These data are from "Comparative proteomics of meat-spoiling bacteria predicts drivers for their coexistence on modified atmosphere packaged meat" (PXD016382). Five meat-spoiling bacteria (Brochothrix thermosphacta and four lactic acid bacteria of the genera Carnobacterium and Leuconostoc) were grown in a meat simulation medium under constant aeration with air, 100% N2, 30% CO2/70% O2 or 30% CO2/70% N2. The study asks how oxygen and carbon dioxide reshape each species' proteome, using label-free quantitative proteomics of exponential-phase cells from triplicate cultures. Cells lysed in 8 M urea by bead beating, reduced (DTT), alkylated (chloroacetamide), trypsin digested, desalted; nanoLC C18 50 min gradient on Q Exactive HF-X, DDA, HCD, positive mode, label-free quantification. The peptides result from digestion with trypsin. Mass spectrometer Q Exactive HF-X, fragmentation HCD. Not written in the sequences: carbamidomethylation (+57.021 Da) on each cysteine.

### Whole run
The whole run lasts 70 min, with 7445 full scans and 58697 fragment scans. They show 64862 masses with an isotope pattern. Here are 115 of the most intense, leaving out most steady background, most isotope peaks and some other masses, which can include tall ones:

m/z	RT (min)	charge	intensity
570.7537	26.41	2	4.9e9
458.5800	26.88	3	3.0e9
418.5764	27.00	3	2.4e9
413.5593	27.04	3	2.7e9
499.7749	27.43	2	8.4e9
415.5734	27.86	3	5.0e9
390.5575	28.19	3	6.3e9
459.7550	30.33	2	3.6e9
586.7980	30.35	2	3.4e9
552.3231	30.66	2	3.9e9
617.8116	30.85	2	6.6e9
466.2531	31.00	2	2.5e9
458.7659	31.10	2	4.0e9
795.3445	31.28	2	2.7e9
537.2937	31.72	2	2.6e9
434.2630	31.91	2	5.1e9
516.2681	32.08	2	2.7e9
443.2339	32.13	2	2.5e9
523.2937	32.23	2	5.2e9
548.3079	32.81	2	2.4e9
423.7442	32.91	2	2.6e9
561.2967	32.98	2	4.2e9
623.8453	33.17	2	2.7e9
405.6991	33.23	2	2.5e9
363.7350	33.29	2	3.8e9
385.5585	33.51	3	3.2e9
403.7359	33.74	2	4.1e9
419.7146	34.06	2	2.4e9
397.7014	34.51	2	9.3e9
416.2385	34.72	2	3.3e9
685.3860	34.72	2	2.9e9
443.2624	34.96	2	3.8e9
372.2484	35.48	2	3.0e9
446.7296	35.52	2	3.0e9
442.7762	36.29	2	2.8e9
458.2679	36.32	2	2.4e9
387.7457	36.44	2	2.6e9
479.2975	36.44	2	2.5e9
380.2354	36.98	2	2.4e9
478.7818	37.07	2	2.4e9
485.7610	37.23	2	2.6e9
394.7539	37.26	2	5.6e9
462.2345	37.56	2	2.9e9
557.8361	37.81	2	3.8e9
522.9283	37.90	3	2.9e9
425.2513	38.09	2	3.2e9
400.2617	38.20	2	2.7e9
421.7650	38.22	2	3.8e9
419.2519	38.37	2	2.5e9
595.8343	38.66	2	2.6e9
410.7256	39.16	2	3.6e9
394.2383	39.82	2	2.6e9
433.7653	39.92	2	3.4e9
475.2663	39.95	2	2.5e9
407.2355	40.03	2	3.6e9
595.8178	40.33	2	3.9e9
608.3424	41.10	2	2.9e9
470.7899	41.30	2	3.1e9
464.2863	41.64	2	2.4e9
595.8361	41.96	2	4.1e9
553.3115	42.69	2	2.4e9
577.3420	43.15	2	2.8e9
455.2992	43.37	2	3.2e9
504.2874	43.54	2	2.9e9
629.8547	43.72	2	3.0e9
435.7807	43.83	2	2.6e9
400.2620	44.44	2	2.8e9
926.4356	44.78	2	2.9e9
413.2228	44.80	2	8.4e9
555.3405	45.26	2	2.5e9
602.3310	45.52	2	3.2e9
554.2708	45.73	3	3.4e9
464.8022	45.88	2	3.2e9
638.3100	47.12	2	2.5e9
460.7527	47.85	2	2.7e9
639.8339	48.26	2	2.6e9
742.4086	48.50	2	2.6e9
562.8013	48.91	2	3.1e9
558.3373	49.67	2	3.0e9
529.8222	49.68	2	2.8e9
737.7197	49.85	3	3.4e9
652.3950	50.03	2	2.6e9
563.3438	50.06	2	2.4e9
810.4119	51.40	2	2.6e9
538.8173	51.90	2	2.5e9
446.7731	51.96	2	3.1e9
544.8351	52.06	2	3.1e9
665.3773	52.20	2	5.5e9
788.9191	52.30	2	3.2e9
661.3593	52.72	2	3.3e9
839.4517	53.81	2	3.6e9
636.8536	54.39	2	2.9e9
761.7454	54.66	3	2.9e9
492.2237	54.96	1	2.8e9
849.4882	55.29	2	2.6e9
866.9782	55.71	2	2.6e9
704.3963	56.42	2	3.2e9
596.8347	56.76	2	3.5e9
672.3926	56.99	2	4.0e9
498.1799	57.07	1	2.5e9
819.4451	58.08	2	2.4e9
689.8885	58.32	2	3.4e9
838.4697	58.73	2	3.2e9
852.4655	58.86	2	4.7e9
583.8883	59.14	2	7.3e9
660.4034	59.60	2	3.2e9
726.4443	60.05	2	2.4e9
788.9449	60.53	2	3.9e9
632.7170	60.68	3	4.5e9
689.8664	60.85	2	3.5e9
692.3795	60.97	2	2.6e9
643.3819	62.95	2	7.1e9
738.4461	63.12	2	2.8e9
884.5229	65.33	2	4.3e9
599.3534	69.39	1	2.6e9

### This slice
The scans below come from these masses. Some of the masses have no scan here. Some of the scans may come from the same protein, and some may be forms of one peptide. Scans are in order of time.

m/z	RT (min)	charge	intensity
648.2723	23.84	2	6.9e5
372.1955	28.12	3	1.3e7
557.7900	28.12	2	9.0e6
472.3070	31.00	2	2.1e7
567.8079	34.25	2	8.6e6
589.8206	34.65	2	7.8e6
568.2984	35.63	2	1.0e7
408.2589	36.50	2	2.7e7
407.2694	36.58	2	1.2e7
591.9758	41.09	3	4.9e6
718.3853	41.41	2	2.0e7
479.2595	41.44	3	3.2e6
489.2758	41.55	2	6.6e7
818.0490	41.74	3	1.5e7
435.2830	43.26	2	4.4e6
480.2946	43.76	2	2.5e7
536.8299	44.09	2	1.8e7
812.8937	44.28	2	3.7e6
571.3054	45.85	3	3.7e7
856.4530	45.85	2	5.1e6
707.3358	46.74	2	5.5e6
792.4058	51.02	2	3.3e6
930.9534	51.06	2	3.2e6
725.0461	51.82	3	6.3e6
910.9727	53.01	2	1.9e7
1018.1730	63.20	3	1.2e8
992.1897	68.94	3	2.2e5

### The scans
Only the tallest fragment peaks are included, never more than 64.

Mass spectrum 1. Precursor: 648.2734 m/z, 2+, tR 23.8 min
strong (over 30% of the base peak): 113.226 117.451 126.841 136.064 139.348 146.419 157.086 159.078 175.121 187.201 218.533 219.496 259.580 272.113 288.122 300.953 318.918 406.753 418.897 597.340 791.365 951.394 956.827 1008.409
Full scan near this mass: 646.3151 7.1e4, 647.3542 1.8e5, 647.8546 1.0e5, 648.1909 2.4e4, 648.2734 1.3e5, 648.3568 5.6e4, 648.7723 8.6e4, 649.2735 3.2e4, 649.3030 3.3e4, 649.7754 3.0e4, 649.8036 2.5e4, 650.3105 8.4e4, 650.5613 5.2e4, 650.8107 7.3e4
Interpreted peaks: a2 at 159.078 | y1 at 175.121 | b3 at 288.122 | y7 at 791.365 | y8 at 951.394 | y9 at 1008.409
First choice: DATGCDEATAER
How sure: favoured, 80%

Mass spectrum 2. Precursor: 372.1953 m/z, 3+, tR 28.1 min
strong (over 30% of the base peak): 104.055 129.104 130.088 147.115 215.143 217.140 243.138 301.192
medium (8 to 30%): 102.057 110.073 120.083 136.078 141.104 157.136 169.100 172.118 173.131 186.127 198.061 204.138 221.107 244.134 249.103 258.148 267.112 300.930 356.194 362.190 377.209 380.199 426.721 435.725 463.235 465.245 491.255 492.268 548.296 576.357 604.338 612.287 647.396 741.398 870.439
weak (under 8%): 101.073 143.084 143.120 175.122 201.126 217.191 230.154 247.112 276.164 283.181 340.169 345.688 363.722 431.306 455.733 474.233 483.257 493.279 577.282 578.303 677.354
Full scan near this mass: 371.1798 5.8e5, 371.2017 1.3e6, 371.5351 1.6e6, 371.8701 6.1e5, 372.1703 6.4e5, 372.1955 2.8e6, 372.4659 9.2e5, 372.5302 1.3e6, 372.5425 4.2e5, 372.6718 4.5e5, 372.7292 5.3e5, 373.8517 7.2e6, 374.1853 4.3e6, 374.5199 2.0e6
Interpreted peaks: E immonium at 102.057 | M immonium at 104.055 | H immonium at 110.073 | y1-H2O at 129.104 | y1-NH3 at 130.088 | y1 at 147.115 | a2 at 217.140 | y2-H2O at 258.148 | int. IEH-H2O at 362.190 | y3 at 377.209 | int. IEH at 380.199 | y7-H2O^2+ at 426.721 | y7^2+ at 435.725 | y8-H2O^2+ at 483.257 | y4 at 491.255 | y8^2+ at 492.268 | y5 at 604.338 | y6 at 741.398 | y7 at 870.439
First choice: MIEHLNTEK
How sure: secure, 99%

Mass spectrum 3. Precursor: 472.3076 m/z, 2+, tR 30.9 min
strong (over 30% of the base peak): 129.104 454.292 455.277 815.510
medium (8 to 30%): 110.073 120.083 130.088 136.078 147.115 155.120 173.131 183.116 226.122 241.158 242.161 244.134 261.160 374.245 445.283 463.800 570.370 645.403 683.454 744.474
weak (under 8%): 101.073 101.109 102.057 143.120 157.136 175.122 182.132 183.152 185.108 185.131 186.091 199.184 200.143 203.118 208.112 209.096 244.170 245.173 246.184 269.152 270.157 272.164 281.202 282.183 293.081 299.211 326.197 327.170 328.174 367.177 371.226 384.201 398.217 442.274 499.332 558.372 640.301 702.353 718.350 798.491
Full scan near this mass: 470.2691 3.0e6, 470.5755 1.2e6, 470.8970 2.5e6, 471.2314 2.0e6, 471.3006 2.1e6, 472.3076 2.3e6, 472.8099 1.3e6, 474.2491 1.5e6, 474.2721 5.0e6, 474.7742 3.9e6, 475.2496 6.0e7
Interpreted peaks: a1 at 101.109 | y1-H2O at 129.104 | y1-NH3 at 130.088 | y1 at 147.115 | b2-H2O at 182.132 | b2-NH3 at 183.116 | b2 at 200.143 | y2-NH3 at 244.134 | y2 at 261.160 | int. SLA at 272.164 | b3-H2O at 281.202 | b3-NH3 at 282.183 | b3 at 299.211 | y3 at 374.245 | y4 at 445.283 | b5 at 499.332 | y5 at 558.372 | b6 at 570.370 | y6 at 645.403 | b7 at 683.454 | y7 at 744.474 | y8-NH3 at 798.491 | y8 at 815.510
First choice: KAVSLAINK
How sure: secure, 99%

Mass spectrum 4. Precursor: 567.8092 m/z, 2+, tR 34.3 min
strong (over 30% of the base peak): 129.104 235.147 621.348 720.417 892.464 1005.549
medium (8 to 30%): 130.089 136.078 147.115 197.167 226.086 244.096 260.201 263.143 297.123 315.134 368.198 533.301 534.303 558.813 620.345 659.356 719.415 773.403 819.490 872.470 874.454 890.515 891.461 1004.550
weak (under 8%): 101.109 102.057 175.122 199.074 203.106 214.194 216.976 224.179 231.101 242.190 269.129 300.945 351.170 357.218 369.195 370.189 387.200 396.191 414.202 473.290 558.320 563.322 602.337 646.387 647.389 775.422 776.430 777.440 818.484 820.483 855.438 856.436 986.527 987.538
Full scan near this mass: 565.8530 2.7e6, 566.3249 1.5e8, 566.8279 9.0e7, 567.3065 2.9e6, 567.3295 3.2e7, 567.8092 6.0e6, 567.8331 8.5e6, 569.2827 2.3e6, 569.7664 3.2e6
Interpreted peaks: E immonium at 102.057 | Y immonium at 136.078 | y1 at 175.122 | a2 at 235.147 | b2 at 263.143 | y7^2+ at 387.200 | y4 at 473.290 | y5 at 602.337 | y6 at 659.356 | y7 at 773.403 | y8-NH3 at 855.438 | y8-NH3 isotope at 856.436 | y8 at 872.470
First choice: YVVNGEGQLR
How sure: secure, 99%

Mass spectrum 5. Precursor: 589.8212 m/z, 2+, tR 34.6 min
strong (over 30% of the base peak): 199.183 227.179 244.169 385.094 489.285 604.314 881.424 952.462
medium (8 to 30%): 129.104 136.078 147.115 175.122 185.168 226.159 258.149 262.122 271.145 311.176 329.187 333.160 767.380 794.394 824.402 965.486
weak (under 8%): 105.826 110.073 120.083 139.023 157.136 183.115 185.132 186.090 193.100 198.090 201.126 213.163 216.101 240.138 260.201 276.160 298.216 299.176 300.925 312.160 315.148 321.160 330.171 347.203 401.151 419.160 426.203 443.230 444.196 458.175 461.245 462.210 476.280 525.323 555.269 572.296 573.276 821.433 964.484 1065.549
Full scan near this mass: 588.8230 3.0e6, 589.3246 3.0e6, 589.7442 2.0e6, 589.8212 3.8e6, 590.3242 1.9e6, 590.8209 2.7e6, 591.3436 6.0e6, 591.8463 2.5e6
Interpreted peaks: Y immonium at 136.078 | int. IA-CO at 157.136 | y1 at 175.122 | int. IA at 185.132 | int. AGG at 186.090 | a2 at 199.183 | b2 at 227.179 | int. SVA-H2O at 240.138 | int. SVA at 258.149 | b3 at 298.216 | int. IAGG at 299.176 | y5 at 489.285 | y6 at 604.314 | y7 at 767.380 | y8 at 824.402 | y9 at 881.424 | y10 at 952.462 | y11 at 1065.549
First choice: IIAGGYN[Deamidated]GSVAR
How sure: secure, 99%

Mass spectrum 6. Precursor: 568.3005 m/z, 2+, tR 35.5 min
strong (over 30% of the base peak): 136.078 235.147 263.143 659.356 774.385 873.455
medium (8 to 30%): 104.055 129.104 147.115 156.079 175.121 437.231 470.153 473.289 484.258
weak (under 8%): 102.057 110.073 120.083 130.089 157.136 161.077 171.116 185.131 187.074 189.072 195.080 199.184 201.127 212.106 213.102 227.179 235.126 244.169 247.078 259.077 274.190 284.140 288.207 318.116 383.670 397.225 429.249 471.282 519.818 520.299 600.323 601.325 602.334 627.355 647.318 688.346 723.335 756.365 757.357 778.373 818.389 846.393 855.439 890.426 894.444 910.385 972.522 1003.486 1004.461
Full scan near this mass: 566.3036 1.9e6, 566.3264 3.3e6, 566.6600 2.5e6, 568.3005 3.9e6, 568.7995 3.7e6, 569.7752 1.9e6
Relative to scan 4, this peptide measures about 0.98 Da heavier. The peaks in common include that scan's b2, y1, y4, y5 and y6. Moved by the same mass: that scan's y7 to 774.385, y8 to 873.455.
Interpreted peaks: E immonium at 102.057 | Y immonium at 136.078 | y1 at 175.121 | int. GE at 187.074 | a2 at 235.147 | b2 at 263.143 | y2 at 288.207 | y8^2+ at 437.231 | y4 at 473.289 | y5 at 602.334 | y6 at 659.356 | y7-NH3 at 757.357 | y7 at 774.385 | y8-H2O at 855.439 | y8 at 873.455 | y9 at 972.522
First choice: YVVN[Deamidated]GEGQLR
How sure: secure, 99%

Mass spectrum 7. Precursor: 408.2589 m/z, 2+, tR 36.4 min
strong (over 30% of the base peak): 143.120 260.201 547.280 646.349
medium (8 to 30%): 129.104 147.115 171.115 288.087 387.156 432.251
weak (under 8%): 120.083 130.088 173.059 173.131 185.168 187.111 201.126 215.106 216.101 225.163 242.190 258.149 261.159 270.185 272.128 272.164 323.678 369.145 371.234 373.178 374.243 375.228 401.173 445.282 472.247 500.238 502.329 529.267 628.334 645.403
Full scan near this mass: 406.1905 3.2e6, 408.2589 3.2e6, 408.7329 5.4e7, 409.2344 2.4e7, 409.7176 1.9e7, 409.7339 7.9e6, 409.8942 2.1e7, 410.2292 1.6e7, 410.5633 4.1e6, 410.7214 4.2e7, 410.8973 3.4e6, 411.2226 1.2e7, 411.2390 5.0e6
Relative to scan 3, this peptide measures about 128.10 Da lighter. Shared peaks include scan 3's y1, y2, y3, y4 and y6. Shifted by that mass: that scan's b3 to 171.115 (b2 here), b5 to 371.234 (b4 here).
Interpreted peaks: y1-H2O at 129.104 | y1-NH3 at 130.088 | a2 at 143.120 | y1 at 147.115 | b2 at 171.115 | int. SL-CO at 173.131 | int. VS at 187.111 | int. SL at 201.126 | b3 at 258.149 | y2 at 261.159 | int. SLA at 272.164 | b4 at 371.234 | y3 at 374.243 | y4 at 445.282 | y6 at 645.403
First choice: AVSLAINK
How sure: secure, 99%

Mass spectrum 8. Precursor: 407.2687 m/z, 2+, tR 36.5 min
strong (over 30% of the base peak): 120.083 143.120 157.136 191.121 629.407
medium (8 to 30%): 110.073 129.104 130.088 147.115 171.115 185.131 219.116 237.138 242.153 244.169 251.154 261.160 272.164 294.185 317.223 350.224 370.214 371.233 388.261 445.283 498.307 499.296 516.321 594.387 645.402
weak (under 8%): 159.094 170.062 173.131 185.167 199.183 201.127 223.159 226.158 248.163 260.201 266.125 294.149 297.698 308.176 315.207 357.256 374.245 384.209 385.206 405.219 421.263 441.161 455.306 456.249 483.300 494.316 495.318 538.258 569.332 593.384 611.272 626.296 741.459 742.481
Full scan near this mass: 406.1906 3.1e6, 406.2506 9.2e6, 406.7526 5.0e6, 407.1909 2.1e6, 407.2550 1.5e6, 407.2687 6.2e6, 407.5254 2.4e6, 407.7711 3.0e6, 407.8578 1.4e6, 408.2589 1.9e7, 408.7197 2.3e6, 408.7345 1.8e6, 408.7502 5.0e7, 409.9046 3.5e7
Interpreted peaks: y1-H2O at 129.104 | y1-NH3 at 130.088 | y1 at 147.115 | a2 at 157.136 | b2 at 185.131 | int. AGI at 242.153 | y2 at 260.201 | y6^2+ at 315.207 | y3 at 317.223 | int. IQAG at 370.214 | y4-NH3 at 371.233 | y4 at 388.261 | y5-NH3 at 499.296 | y5 at 516.321 | y6 at 629.407
First choice: AIIQAGIK
How sure: secure, 99%

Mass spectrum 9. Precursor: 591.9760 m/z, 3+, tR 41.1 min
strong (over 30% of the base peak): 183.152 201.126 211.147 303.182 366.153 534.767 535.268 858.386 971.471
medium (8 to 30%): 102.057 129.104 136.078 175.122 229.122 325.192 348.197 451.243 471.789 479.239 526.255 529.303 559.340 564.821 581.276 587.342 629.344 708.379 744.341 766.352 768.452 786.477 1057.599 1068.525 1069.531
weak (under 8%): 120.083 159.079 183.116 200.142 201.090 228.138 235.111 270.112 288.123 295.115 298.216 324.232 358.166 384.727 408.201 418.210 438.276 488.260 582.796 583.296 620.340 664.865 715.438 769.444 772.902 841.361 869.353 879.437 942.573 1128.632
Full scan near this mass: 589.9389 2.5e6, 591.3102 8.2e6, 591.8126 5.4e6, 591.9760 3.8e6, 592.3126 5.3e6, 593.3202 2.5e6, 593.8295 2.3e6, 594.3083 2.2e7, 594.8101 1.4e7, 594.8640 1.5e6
Interpreted peaks: E immonium at 102.057 | y1 at 175.122 | a2 at 201.126 | int. GVA at 228.138 | b2 at 229.122 | int. ESA-H2O at 270.112 | int. ESA at 288.123 | b3 at 358.166 | y9^2+ at 471.789 | y10^2+ at 529.303 | y11^2+ at 564.821 | y5 at 587.342 | y12-H2O^2+ at 620.340 | y12^2+ at 629.344 | y13^2+ at 664.865 | y14^2+ at 708.379 | y6 at 715.438 | y7-NH3 at 769.444 | y15^2+ at 772.902 | y7 at 786.477 | y9 at 942.573 | y10 at 1057.599 | y11 at 1128.632
First choice: DLESAEAN[Deamidated]GVAKPMLAR via the M+1 peak
How sure: probable, 85%

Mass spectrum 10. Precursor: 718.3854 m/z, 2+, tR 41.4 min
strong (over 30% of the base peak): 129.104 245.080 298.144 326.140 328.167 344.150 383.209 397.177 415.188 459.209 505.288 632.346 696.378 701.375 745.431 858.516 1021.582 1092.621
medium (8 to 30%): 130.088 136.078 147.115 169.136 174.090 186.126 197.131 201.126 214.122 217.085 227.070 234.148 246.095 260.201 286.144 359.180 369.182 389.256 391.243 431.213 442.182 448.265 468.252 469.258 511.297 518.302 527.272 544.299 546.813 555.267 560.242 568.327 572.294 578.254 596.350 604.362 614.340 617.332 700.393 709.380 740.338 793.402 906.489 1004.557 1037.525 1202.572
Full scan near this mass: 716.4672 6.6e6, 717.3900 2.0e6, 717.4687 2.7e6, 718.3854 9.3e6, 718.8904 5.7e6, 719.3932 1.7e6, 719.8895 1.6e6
Interpreted peaks: y1-H2O at 129.104 | y1-NH3 at 130.088 | Y immonium at 136.078 | y1 at 147.115 | a2 at 217.085 | b2-H2O at 227.070 | b2 at 245.080 | int. DVA at 286.144 | b3-H2O at 326.140 | b3 at 344.150 | y3 at 389.256 | b4-H2O at 397.177 | b4 at 415.188 | y8^2+ at 511.297 | y4 at 518.302 | y9^2+ at 546.813 | b5-H2O at 560.242 | b5 at 578.254 | y10^2+ at 596.350 | y5-H2O at 614.340 | y5 at 632.346 | precursor-H2O^2+ at 709.380 | y6 at 745.431 | y7 at 858.516 | y8-NH3 at 1004.557 | y8 at 1021.582 | y9 at 1092.621
First choice: EDVAYLLNENKK
How sure: secure, 99%

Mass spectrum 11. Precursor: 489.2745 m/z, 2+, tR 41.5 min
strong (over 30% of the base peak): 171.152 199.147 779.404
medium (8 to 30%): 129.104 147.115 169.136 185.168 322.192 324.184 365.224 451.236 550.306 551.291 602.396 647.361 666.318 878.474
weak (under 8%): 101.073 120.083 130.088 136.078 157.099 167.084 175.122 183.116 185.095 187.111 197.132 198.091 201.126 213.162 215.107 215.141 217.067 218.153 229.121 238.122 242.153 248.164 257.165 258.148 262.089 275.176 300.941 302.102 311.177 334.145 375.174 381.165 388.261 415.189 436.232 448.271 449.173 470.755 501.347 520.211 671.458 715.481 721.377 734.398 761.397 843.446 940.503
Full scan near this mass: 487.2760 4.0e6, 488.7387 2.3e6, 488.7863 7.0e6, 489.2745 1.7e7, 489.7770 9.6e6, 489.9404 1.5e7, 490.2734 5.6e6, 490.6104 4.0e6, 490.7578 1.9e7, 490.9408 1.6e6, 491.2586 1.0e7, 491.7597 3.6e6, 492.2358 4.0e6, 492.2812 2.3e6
Interpreted peaks: F immonium at 120.083 | y1-H2O at 129.104 | y1-NH3 at 130.088 | y1 at 147.115 | a2 at 171.152 | int. VL-CO at 185.168 | b2 at 199.147 | y2-NH3 at 201.126 | int. VL at 213.162 | y2 at 218.153 | int. LD at 229.121 | int. DGE at 302.102 | int. GEF at 334.145 | y3 at 365.224 | int. LDGE at 415.189 | int. DGEF at 449.173 | y5 at 551.291 | y6 at 666.318 | y7-H2O at 761.397 | y7 at 779.404 | y8 at 878.474
First choice: VVLDGEFAK
How sure: secure, 99%
Probably mixed in: M[Oxidation]NLTLLQK, 2+, precursor 488.79. Ions: b2 at 262.089 | y2 at 275.176 | b3 at 375.174 | y3 at 388.261 | y4 at 501.347 | y5 at 602.396 | y6 at 715.481

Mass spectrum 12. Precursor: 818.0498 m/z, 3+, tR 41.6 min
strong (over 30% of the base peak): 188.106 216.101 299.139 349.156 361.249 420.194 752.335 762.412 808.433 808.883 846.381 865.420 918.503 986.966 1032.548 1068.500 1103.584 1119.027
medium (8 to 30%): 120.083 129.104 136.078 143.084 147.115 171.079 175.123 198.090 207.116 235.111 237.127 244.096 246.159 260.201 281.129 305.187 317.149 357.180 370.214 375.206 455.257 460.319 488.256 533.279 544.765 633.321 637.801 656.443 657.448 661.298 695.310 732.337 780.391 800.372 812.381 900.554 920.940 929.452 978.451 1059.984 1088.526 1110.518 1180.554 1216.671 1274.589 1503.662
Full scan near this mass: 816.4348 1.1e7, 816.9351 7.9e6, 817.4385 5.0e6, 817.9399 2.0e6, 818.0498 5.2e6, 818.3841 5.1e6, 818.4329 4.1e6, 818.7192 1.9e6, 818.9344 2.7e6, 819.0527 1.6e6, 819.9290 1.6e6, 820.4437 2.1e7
Interpreted peaks: Y immonium at 136.078 | y1 at 175.123 | y3^2+ at 188.106 | b2-H2O at 198.090 | b2 at 216.101 | int. DQ at 244.096 | y2 at 246.159 | b3-H2O at 299.139 | b3 at 317.149 | int. DQL at 357.180 | y3 at 375.206 | y10^2+ at 544.765 | y12^2+ at 637.801 | y6 at 661.298 | y13^2+ at 695.310 | y7 at 732.337 | y14^2+ at 752.335 | y15-NH3^2+ at 800.372 | y15^2+ at 808.883 | precursor-NH3^3+ at 812.381 | y8 at 846.381 | y16^2+ at 865.420 | y17-NH3^2+ at 920.940 | y17^2+ at 929.452 | y18-NH3^2+ at 978.451 | y18^2+ at 986.966 | y19-NH3^2+ at 1059.984 | y19^2+ at 1068.500 | y10 at 1088.526 | y20-NH3^2+ at 1110.518 | y20^2+ at 1119.027 | y12 at 1274.589 | y14 at 1503.662
First choice: NTTYDQLLNDADNKNAGNDEAR
How sure: secure, 99%
Probably mixed in: AYNAIANGVGETAVSAK, 2+, precursor 818.43. Ions: y1 at 147.115 | b2 at 235.111 | y3 at 305.187 | b3 at 349.156 | b4 at 420.194 | b5 at 533.279 | y8 at 762.412 | y10 at 918.503 | y11 at 1032.548 | y12 at 1103.584 | y13 at 1216.671

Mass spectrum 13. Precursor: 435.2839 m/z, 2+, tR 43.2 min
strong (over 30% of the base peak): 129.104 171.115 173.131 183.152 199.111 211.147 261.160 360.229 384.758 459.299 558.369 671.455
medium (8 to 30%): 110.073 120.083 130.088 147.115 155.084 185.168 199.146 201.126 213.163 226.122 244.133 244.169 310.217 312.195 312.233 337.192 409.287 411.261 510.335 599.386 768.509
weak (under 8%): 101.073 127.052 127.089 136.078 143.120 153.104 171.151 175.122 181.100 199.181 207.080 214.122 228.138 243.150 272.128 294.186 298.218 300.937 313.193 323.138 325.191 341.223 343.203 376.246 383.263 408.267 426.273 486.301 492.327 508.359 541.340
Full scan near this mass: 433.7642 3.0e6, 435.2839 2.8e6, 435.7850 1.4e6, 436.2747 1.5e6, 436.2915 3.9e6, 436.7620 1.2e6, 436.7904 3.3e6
Interpreted peaks: y1-H2O at 129.104 | y1-NH3 at 130.088 | y1 at 147.115 | int. VV-CO at 171.151 | int. TV-CO at 173.131 | a2 at 183.152 | int. VV at 199.146 | int. TV at 201.126 | b2 at 211.147 | int. VN at 214.122 | y2-H2O at 243.150 | y2-NH3 at 244.133 | y2 at 261.160 | b3-H2O at 294.186 | int. VVV at 298.218 | b3 at 312.195 | int. VVN at 313.193 | y3-NH3 at 343.203 | y3 at 360.229 | precursor-H2O^2+ at 426.273 | y4 at 459.299 | b5-H2O at 492.327 | b5 at 510.335 | y5-NH3 at 541.340 | y5 at 558.369
First choice: PLTVVVNK
How sure: probable, 90%
Other contenders: TPVKSLPK (outside chance, 5%)
More than one peptide fits the precursor and some of the fragments.

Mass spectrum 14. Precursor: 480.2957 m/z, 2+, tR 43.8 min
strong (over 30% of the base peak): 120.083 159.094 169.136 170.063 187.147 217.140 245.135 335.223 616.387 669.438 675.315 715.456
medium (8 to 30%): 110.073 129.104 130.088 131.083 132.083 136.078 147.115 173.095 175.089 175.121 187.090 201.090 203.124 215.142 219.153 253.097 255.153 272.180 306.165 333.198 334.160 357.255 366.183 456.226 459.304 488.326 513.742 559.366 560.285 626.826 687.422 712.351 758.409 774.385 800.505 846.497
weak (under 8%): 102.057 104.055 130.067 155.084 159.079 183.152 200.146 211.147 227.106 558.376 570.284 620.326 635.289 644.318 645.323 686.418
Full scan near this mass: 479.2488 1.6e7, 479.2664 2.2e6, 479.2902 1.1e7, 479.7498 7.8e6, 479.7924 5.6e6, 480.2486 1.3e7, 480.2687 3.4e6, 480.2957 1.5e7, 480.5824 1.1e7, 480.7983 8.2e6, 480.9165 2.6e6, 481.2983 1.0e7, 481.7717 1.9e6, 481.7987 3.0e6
Interpreted peaks: M immonium at 104.055 | y1 at 175.121 | a2 at 217.140 | b2 at 245.135 | y4 at 488.326 | y5 at 559.366 | y6 at 616.387 | y7 at 715.456 | y8 at 846.497
First choice: LMVGATIVR
How sure: secure, 99%

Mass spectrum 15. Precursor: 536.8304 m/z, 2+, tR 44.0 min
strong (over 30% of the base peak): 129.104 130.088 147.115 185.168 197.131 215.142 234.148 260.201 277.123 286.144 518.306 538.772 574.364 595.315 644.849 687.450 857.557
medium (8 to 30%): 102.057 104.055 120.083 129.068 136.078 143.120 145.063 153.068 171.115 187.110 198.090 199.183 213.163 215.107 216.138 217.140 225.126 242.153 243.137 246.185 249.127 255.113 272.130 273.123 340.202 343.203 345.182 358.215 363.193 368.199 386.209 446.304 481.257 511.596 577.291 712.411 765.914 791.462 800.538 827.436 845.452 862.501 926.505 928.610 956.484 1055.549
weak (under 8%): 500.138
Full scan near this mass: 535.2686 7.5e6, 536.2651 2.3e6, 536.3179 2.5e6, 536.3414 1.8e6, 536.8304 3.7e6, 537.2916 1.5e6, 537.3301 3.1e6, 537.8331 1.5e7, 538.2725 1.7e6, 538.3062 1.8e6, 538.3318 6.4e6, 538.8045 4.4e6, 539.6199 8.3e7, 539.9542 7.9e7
Interpreted peaks: y1-H2O at 129.104 | y1-NH3 at 130.088 | b2 at 145.063 | y1 at 147.115 | b3-H2O at 198.090 | int. AGL at 242.153 | y2 at 246.185 | b4-H2O at 255.113 | b4 at 273.123 | int. IQT at 343.203 | a5 at 358.215 | b5-H2O at 368.199 | b5 at 386.209 | y4 at 446.304 | y5 at 574.364 | y6 at 687.450 | y7 at 800.538 | y8 at 857.557
First choice: GSAGLIQTVVK
How sure: secure, 99%

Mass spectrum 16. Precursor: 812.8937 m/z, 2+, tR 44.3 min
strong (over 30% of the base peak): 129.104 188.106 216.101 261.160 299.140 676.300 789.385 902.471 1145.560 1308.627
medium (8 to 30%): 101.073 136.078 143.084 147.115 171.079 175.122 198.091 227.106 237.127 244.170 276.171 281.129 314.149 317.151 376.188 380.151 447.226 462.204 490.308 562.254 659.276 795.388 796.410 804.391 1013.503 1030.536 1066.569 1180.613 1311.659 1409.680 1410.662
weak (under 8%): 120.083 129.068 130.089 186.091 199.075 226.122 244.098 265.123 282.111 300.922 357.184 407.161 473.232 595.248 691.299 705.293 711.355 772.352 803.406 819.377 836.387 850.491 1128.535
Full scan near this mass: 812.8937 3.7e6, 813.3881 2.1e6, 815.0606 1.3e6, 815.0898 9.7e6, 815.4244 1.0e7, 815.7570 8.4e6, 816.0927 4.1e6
Against scan 12, this peptide measures about 827.35 Da lighter. Recurring here: scan 12's b2 and b3. Moved by the same mass: scan 12's y12 to 447.226 (y4 here), y14 to 676.300 (y6 here).
Interpreted peaks: Q immonium at 101.073 | y1-H2O at 129.104 | y1-NH3 at 130.089 | Y immonium at 136.078 | y1 at 147.115 | a2 at 188.106 | b2-H2O at 198.091 | b2-NH3 at 199.075 | b2 at 216.101 | int. TY-CO at 237.127 | int. DQ at 244.098 | y2 at 261.160 | int. TY at 265.123 | b3-H2O at 299.140 | b3 at 317.151 | int. DQL at 357.184 | y3 at 376.188 | int. TYD at 380.151 | int. YDQ at 407.161 | y4 at 447.226 | b4-H2O at 462.204 | y5 at 562.254 | b5 at 595.248 | y6-NH3 at 659.276 | y6 at 676.300 | b6-H2O at 705.293 | y7-NH3 at 772.352 | y7 at 789.385 | b7 at 836.387 | y8 at 902.471 | y9-NH3 at 1013.503 | y9 at 1030.536 | y10-NH3 at 1128.535 | y10 at 1145.560 | y11 at 1308.627 | y12 at 1409.680
First choice: NTTYDQLLNDADNK
How sure: probable, 90%
Probably mixed in: ANQMNSENFVTITR, 2+, precursor 812.90. Ions: y1 at 175.122 | b2 at 186.091 | y2 at 276.171 | b3 at 314.149 | y4 at 490.308 | y7 at 850.491 | y9 at 1066.569 | y10 at 1180.613 | y11 at 1311.659

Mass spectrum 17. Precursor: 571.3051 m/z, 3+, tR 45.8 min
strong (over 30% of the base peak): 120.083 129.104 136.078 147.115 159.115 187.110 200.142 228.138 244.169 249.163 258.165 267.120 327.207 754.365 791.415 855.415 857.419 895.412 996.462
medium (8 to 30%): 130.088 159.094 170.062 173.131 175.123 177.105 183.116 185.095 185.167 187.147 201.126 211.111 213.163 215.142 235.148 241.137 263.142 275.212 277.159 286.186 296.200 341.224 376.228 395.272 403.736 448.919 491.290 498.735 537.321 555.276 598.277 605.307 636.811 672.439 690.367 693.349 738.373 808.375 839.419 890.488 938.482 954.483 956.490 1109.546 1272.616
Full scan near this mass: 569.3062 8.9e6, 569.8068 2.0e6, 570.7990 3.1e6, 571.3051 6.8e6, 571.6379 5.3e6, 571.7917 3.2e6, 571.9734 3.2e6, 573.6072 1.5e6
Interpreted peaks: y1-H2O at 129.104 | y1-NH3 at 130.088 | Y immonium at 136.078 | y1 at 147.115 | y3-NH3^2+ at 187.110 | a2 at 200.142 | b2-NH3 at 211.111 | b2 at 228.138 | y2 at 275.212 | int. NLV at 327.207 | b3 at 341.224 | int. LVY at 376.228 | y4 at 491.290 | y9^2+ at 498.735 | y10^2+ at 555.276 | y11^2+ at 636.811 | y6 at 693.349 | y7 at 808.375 | y8 at 895.412 | y9 at 996.462 | y10 at 1109.546 | y11 at 1272.616
First choice: INLVYLTSDSDTDKK
How sure: secure, 99%

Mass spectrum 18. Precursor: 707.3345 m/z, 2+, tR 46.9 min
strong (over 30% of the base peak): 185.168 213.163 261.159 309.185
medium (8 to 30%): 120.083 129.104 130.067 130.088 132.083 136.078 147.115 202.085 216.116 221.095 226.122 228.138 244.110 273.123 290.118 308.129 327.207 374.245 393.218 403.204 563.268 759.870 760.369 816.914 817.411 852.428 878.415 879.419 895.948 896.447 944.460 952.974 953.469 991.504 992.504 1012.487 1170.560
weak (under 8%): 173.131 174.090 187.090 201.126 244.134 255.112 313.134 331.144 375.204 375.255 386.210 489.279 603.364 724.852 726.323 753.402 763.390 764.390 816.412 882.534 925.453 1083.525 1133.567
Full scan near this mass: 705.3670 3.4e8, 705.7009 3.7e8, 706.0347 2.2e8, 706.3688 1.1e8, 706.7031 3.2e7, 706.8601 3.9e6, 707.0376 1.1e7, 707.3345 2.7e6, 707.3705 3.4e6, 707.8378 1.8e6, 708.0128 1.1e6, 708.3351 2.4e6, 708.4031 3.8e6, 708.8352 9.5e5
Interpreted peaks: y1-H2O at 129.104 | y1-NH3 at 130.088 | Y immonium at 136.078 | y1 at 147.115 | a2 at 216.116 | b2 at 244.110 | b3-H2O at 313.134 | b3 at 331.144 | y6 at 753.402 | y8 at 925.453 | y9 at 1012.487 | y10 at 1083.525 | y11 at 1170.560
First choice: GWSASGDGWTYVK
How sure: secure, 99%
Probably mixed in: YGSIIDTVGNNMK, 2+, precursor 706.36. Ions: b2 at 221.095 | b3 at 308.129 | y5 at 563.268 | y7 at 763.390 | y8 at 878.415 | y9 at 991.504

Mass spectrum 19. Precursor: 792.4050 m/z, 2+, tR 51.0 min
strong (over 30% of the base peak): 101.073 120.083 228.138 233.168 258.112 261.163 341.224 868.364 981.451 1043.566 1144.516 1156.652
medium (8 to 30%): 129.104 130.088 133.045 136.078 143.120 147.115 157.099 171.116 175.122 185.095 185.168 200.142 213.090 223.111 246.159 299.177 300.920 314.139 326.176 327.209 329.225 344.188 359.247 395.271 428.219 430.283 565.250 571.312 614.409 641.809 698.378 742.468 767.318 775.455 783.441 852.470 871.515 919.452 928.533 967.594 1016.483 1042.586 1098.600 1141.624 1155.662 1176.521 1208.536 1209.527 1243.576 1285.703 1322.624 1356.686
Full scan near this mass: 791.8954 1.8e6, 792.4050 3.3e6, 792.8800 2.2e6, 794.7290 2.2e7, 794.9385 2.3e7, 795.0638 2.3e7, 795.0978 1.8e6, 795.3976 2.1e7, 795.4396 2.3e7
Relative to scan 17, this peptide measures about 128.10 Da lighter. Shared peaks include that scan's b2, b3 and y1. Moved by the same mass: that scan's y6 to 565.250 (y5 here), y8 to 767.318 (y7 here), y9 to 868.364 (y8 here), y10 to 981.451 (y9 here), y11 to 1144.516 (y10 here).
Interpreted peaks: y1-H2O at 129.104 | y1-NH3 at 130.088 | Y immonium at 136.078 | y1 at 147.115 | a2 at 200.142 | b2 at 228.138 | int. NLV at 327.209 | b3 at 341.224 | y5 at 565.250 | y7 at 767.318 | y8 at 868.364 | y9 at 981.451 | y10 at 1144.516 | y11 at 1243.576 | y12 at 1356.686
First choice: INLVYLTSDSDTDK
How sure: secure, 99%
Probably mixed in: GLQELNGEQALALAR, 2+, precursor 791.94. Ions: b2 at 171.116 | y1 at 175.122 | y2 at 246.159 | b3 at 299.177 | y3 at 359.247 | b4 at 428.219 | y4 at 430.283 | y6 at 614.409 | y7 at 742.468 | y8 at 871.515 | y9 at 928.533 | y11 at 1155.662

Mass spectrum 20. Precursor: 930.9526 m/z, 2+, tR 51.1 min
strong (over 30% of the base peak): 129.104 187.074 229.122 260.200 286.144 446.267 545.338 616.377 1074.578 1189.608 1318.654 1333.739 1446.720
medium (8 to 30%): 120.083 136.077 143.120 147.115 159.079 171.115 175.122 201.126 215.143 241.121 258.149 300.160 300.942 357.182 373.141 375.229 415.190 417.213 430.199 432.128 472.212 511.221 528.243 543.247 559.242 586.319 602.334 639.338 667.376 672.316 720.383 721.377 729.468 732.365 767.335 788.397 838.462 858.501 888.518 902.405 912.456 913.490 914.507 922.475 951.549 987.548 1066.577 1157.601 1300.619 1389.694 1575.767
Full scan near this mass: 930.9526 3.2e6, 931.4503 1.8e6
Interpreted peaks: y1-H2O at 129.104 | int. AV-CO at 143.120 | y1 at 147.115 | a2 at 159.079 | int. AV at 171.115 | b2 at 187.074 | int. VE-CO at 201.126 | int. VE at 229.122 | a3 at 258.149 | y2 at 260.200 | b3 at 286.144 | int. AVE at 300.160 | int. AVEG at 357.182 | int. GAED at 373.141 | y3 at 375.229 | b4 at 415.190 | y4 at 446.267 | b5 at 472.212 | b6 at 543.247 | y5 at 545.338 | y6 at 616.377 | y7 at 729.468 | y8 at 858.501 | y9 at 987.548 | y10 at 1074.578 | y11 at 1189.608 | y12 at 1318.654 | y13 at 1389.694 | y14 at 1446.720 | y15 at 1575.767
First choice: DAVEGAEDSEELAVADLK
How sure: secure, 99%

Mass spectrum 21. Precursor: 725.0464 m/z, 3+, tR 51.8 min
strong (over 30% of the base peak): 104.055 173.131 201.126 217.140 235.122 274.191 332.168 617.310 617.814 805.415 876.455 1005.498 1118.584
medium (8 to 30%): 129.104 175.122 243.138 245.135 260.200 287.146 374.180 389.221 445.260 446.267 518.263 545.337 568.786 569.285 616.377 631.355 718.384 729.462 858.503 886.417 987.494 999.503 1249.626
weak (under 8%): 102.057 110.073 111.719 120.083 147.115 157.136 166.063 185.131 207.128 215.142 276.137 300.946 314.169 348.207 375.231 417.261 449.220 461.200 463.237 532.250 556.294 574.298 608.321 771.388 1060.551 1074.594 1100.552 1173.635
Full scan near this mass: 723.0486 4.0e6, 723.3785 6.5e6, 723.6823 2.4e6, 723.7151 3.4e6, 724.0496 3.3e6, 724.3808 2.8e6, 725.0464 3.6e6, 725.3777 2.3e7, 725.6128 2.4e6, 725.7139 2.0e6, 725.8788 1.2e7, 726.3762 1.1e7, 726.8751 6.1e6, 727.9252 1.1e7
Against scan 20, the neutral mass is about 312.23 Da heavier. Recurring here: that scan's y1, y2, y3, y4, y5, y6, y7 and y8.
Interpreted peaks: E immonium at 102.057 | y1-H2O at 129.104 | y1 at 147.115 | a2 at 157.136 | b2 at 185.131 | y2 at 260.200 | y3 at 375.231 | y4 at 446.267 | y5 at 545.337 | y6 at 616.377 | y7 at 729.462 | y8 at 858.503 | b20-NH3^2+ at 1005.498
First choice: AIKDAVEGAEDSEELAVADLK
How sure: probable, 90%
Probably mixed in: SLMIEASSIEDVR, 2+, precursor 725.38. Ions: y1 at 175.122 | b2 at 201.126 | y2 at 274.191 | b3 at 332.168 | y3 at 389.221 | y4 at 518.263 | b5 at 574.298 | y6 at 718.384 | y7 at 805.415 | y8 at 876.455 | y10 at 1118.584 | y11 at 1249.626

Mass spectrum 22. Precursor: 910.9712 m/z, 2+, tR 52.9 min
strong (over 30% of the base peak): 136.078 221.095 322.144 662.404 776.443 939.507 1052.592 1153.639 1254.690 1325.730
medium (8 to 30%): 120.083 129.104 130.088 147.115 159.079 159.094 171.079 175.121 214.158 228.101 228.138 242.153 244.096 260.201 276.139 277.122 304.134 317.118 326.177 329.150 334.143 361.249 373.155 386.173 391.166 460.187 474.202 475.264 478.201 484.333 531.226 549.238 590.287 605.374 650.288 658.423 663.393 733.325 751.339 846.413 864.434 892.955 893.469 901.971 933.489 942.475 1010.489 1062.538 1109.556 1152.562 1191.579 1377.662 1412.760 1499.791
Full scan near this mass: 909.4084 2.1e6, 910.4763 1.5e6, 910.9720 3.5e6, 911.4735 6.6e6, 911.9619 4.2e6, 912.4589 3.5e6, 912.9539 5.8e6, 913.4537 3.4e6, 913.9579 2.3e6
Interpreted peaks: F immonium at 120.083 | y1-H2O at 129.104 | y1-NH3 at 130.088 | Y immonium at 136.078 | y1 at 147.115 | int. GT at 159.079 | b2 at 221.095 | y2 at 260.201 | b3-H2O at 304.134 | b3 at 322.144 | y3 at 361.249 | b4-H2O at 391.166 | b5-H2O at 478.201 | b6-H2O at 549.238 | y5 at 605.374 | b7-H2O at 650.288 | b8-H2O at 751.339 | y7 at 776.443 | precursor-H2O^2+ at 901.971 | y8 at 939.507 | y9 at 1052.592 | y10 at 1153.639 | y11 at 1254.690 | y12 at 1325.730 | y13 at 1412.760 | y14 at 1499.791
First choice: YGTSSATTLYNGPFTLK
How sure: secure, 99%

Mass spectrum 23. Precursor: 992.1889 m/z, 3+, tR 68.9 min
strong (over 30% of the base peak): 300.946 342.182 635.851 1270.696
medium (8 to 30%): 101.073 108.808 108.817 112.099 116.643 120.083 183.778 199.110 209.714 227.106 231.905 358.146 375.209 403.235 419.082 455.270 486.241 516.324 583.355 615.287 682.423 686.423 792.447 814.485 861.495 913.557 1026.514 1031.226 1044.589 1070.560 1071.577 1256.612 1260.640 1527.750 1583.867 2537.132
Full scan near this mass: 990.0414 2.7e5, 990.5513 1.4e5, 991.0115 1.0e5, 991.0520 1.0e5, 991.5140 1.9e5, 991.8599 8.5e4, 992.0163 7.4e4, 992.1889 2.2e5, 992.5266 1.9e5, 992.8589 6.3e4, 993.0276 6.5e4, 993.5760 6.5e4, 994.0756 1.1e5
Interpreted peaks: Q immonium at 101.073 | F immonium at 120.083 | int. PEM at 358.146 | y5 at 403.235 | y6 at 516.324 | b6 at 583.355 | y13^2+ at 635.851 | b7 at 682.423 | y8 at 686.423 | y9 at 814.485 | y10 at 913.557 | y11 at 1044.589 | b10 at 1070.560 | y13 at 1270.696
First choice: LGILDAVECVPTFGTEPEMVQGLIAGGAK via the M+2 peak
How sure: probable, 90%

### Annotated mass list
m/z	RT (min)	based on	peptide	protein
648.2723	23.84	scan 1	DATGCDEATAER (uncertain)	murQ, if the peptide is right
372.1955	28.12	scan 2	MIEHLNTEK	murQ
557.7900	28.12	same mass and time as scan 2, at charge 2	MIEHLNTEK	murQ
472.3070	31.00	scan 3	KAVSLAINK	Peptide ABC transporter substrate-binding protein (A0A1D2LUF9)
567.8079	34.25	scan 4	YVVNGEGQLR	proA
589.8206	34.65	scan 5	IIAGGYN[Deamidated]GSVAR	ComE operon protein 2 (A0A291KHQ2)
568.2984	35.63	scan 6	YVVN[Deamidated]GEGQLR	proA
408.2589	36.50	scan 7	AVSLAINK	Peptide ABC transporter substrate-binding protein (A0A1D2LUF9)
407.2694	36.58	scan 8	AIIQAGIK	ComE operon protein 2 (A0A291KHQ2)
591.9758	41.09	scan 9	DLESAEAN[Deamidated]GVAKPMLAR via the M+1 peak	proA
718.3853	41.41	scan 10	EDVAYLLNENKK	proA
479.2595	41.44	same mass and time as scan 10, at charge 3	EDVAYLLNENKK	proA
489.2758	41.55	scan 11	VVLDGEFAK	Peptide ABC transporter substrate-binding protein (A0A1D2LUF9)
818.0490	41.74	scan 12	NTTYDQLLNDADNKNAGNDEAR	Peptide ABC transporter substrate-binding protein (A0A1D2LUF9)
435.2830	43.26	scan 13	PLTVVVNK	-
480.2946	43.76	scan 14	LMVGATIVR	ComE operon protein 2 (A0A291KHQ2)
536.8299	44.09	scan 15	GSAGLIQTVVK	proA
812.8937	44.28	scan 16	NTTYDQLLNDADNK	Peptide ABC transporter substrate-binding protein (A0A1D2LUF9)
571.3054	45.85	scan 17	INLVYLTSDSDTDKK	Peptide ABC transporter substrate-binding protein (A0A1D2LUF9)
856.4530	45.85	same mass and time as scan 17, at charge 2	INLVYLTSDSDTDKK	Peptide ABC transporter substrate-binding protein (A0A1D2LUF9)
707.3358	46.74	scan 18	GWSASGDGWTYVK	Peptide ABC transporter substrate-binding protein (A0A1D2LUF9)
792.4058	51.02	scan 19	INLVYLTSDSDTDK	Peptide ABC transporter substrate-binding protein (A0A1D2LUF9)
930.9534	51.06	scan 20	DAVEGAEDSEELAVADLK	murQ
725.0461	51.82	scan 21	AIKDAVEGAEDSEELAVADLK	murQ
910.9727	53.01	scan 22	YGTSSATTLYNGPFTLK	Peptide ABC transporter substrate-binding protein (A0A1D2LUF9)
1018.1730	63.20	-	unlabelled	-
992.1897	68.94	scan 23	LGILDAVECVPTFGTEPEMVQGLIAGGAK via the M+2 peak	murQ

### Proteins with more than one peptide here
- Scans 2, 20, 21 and 23: 4 peptides of N-acetylmuramic acid 6-phosphate etherase (murQ, A0A1D2KD16). These scans cover residues 1-9 and 75-124 of its 297 residues. Scan 1 may belong here too.
- Scans 3, 7, 11, 12, 16, 17, 18, 19 and 22: 9 peptides of Peptide ABC transporter substrate-binding protein (CNY62_02685, A0A1D2LUF9). These scans cover residues 206-235, 273-281, 317-325, 389-403 and 474-495 of its 549 residues.
- Scans 4, 6, 9, 10 and 15: 4 peptides of Gamma-glutamyl phosphate reductase (proA, A0A2X0QBY5). These scans cover residues 40-68, 203-213 and 405-414 of its 415 residues.
- Scans 5, 8 and 14: 3 peptides of ComE operon protein 2 (BTBSAS_110022, A0A291KHQ2). These scans cover residues 26-34, 38-49 and 104-111 of its 181 residues.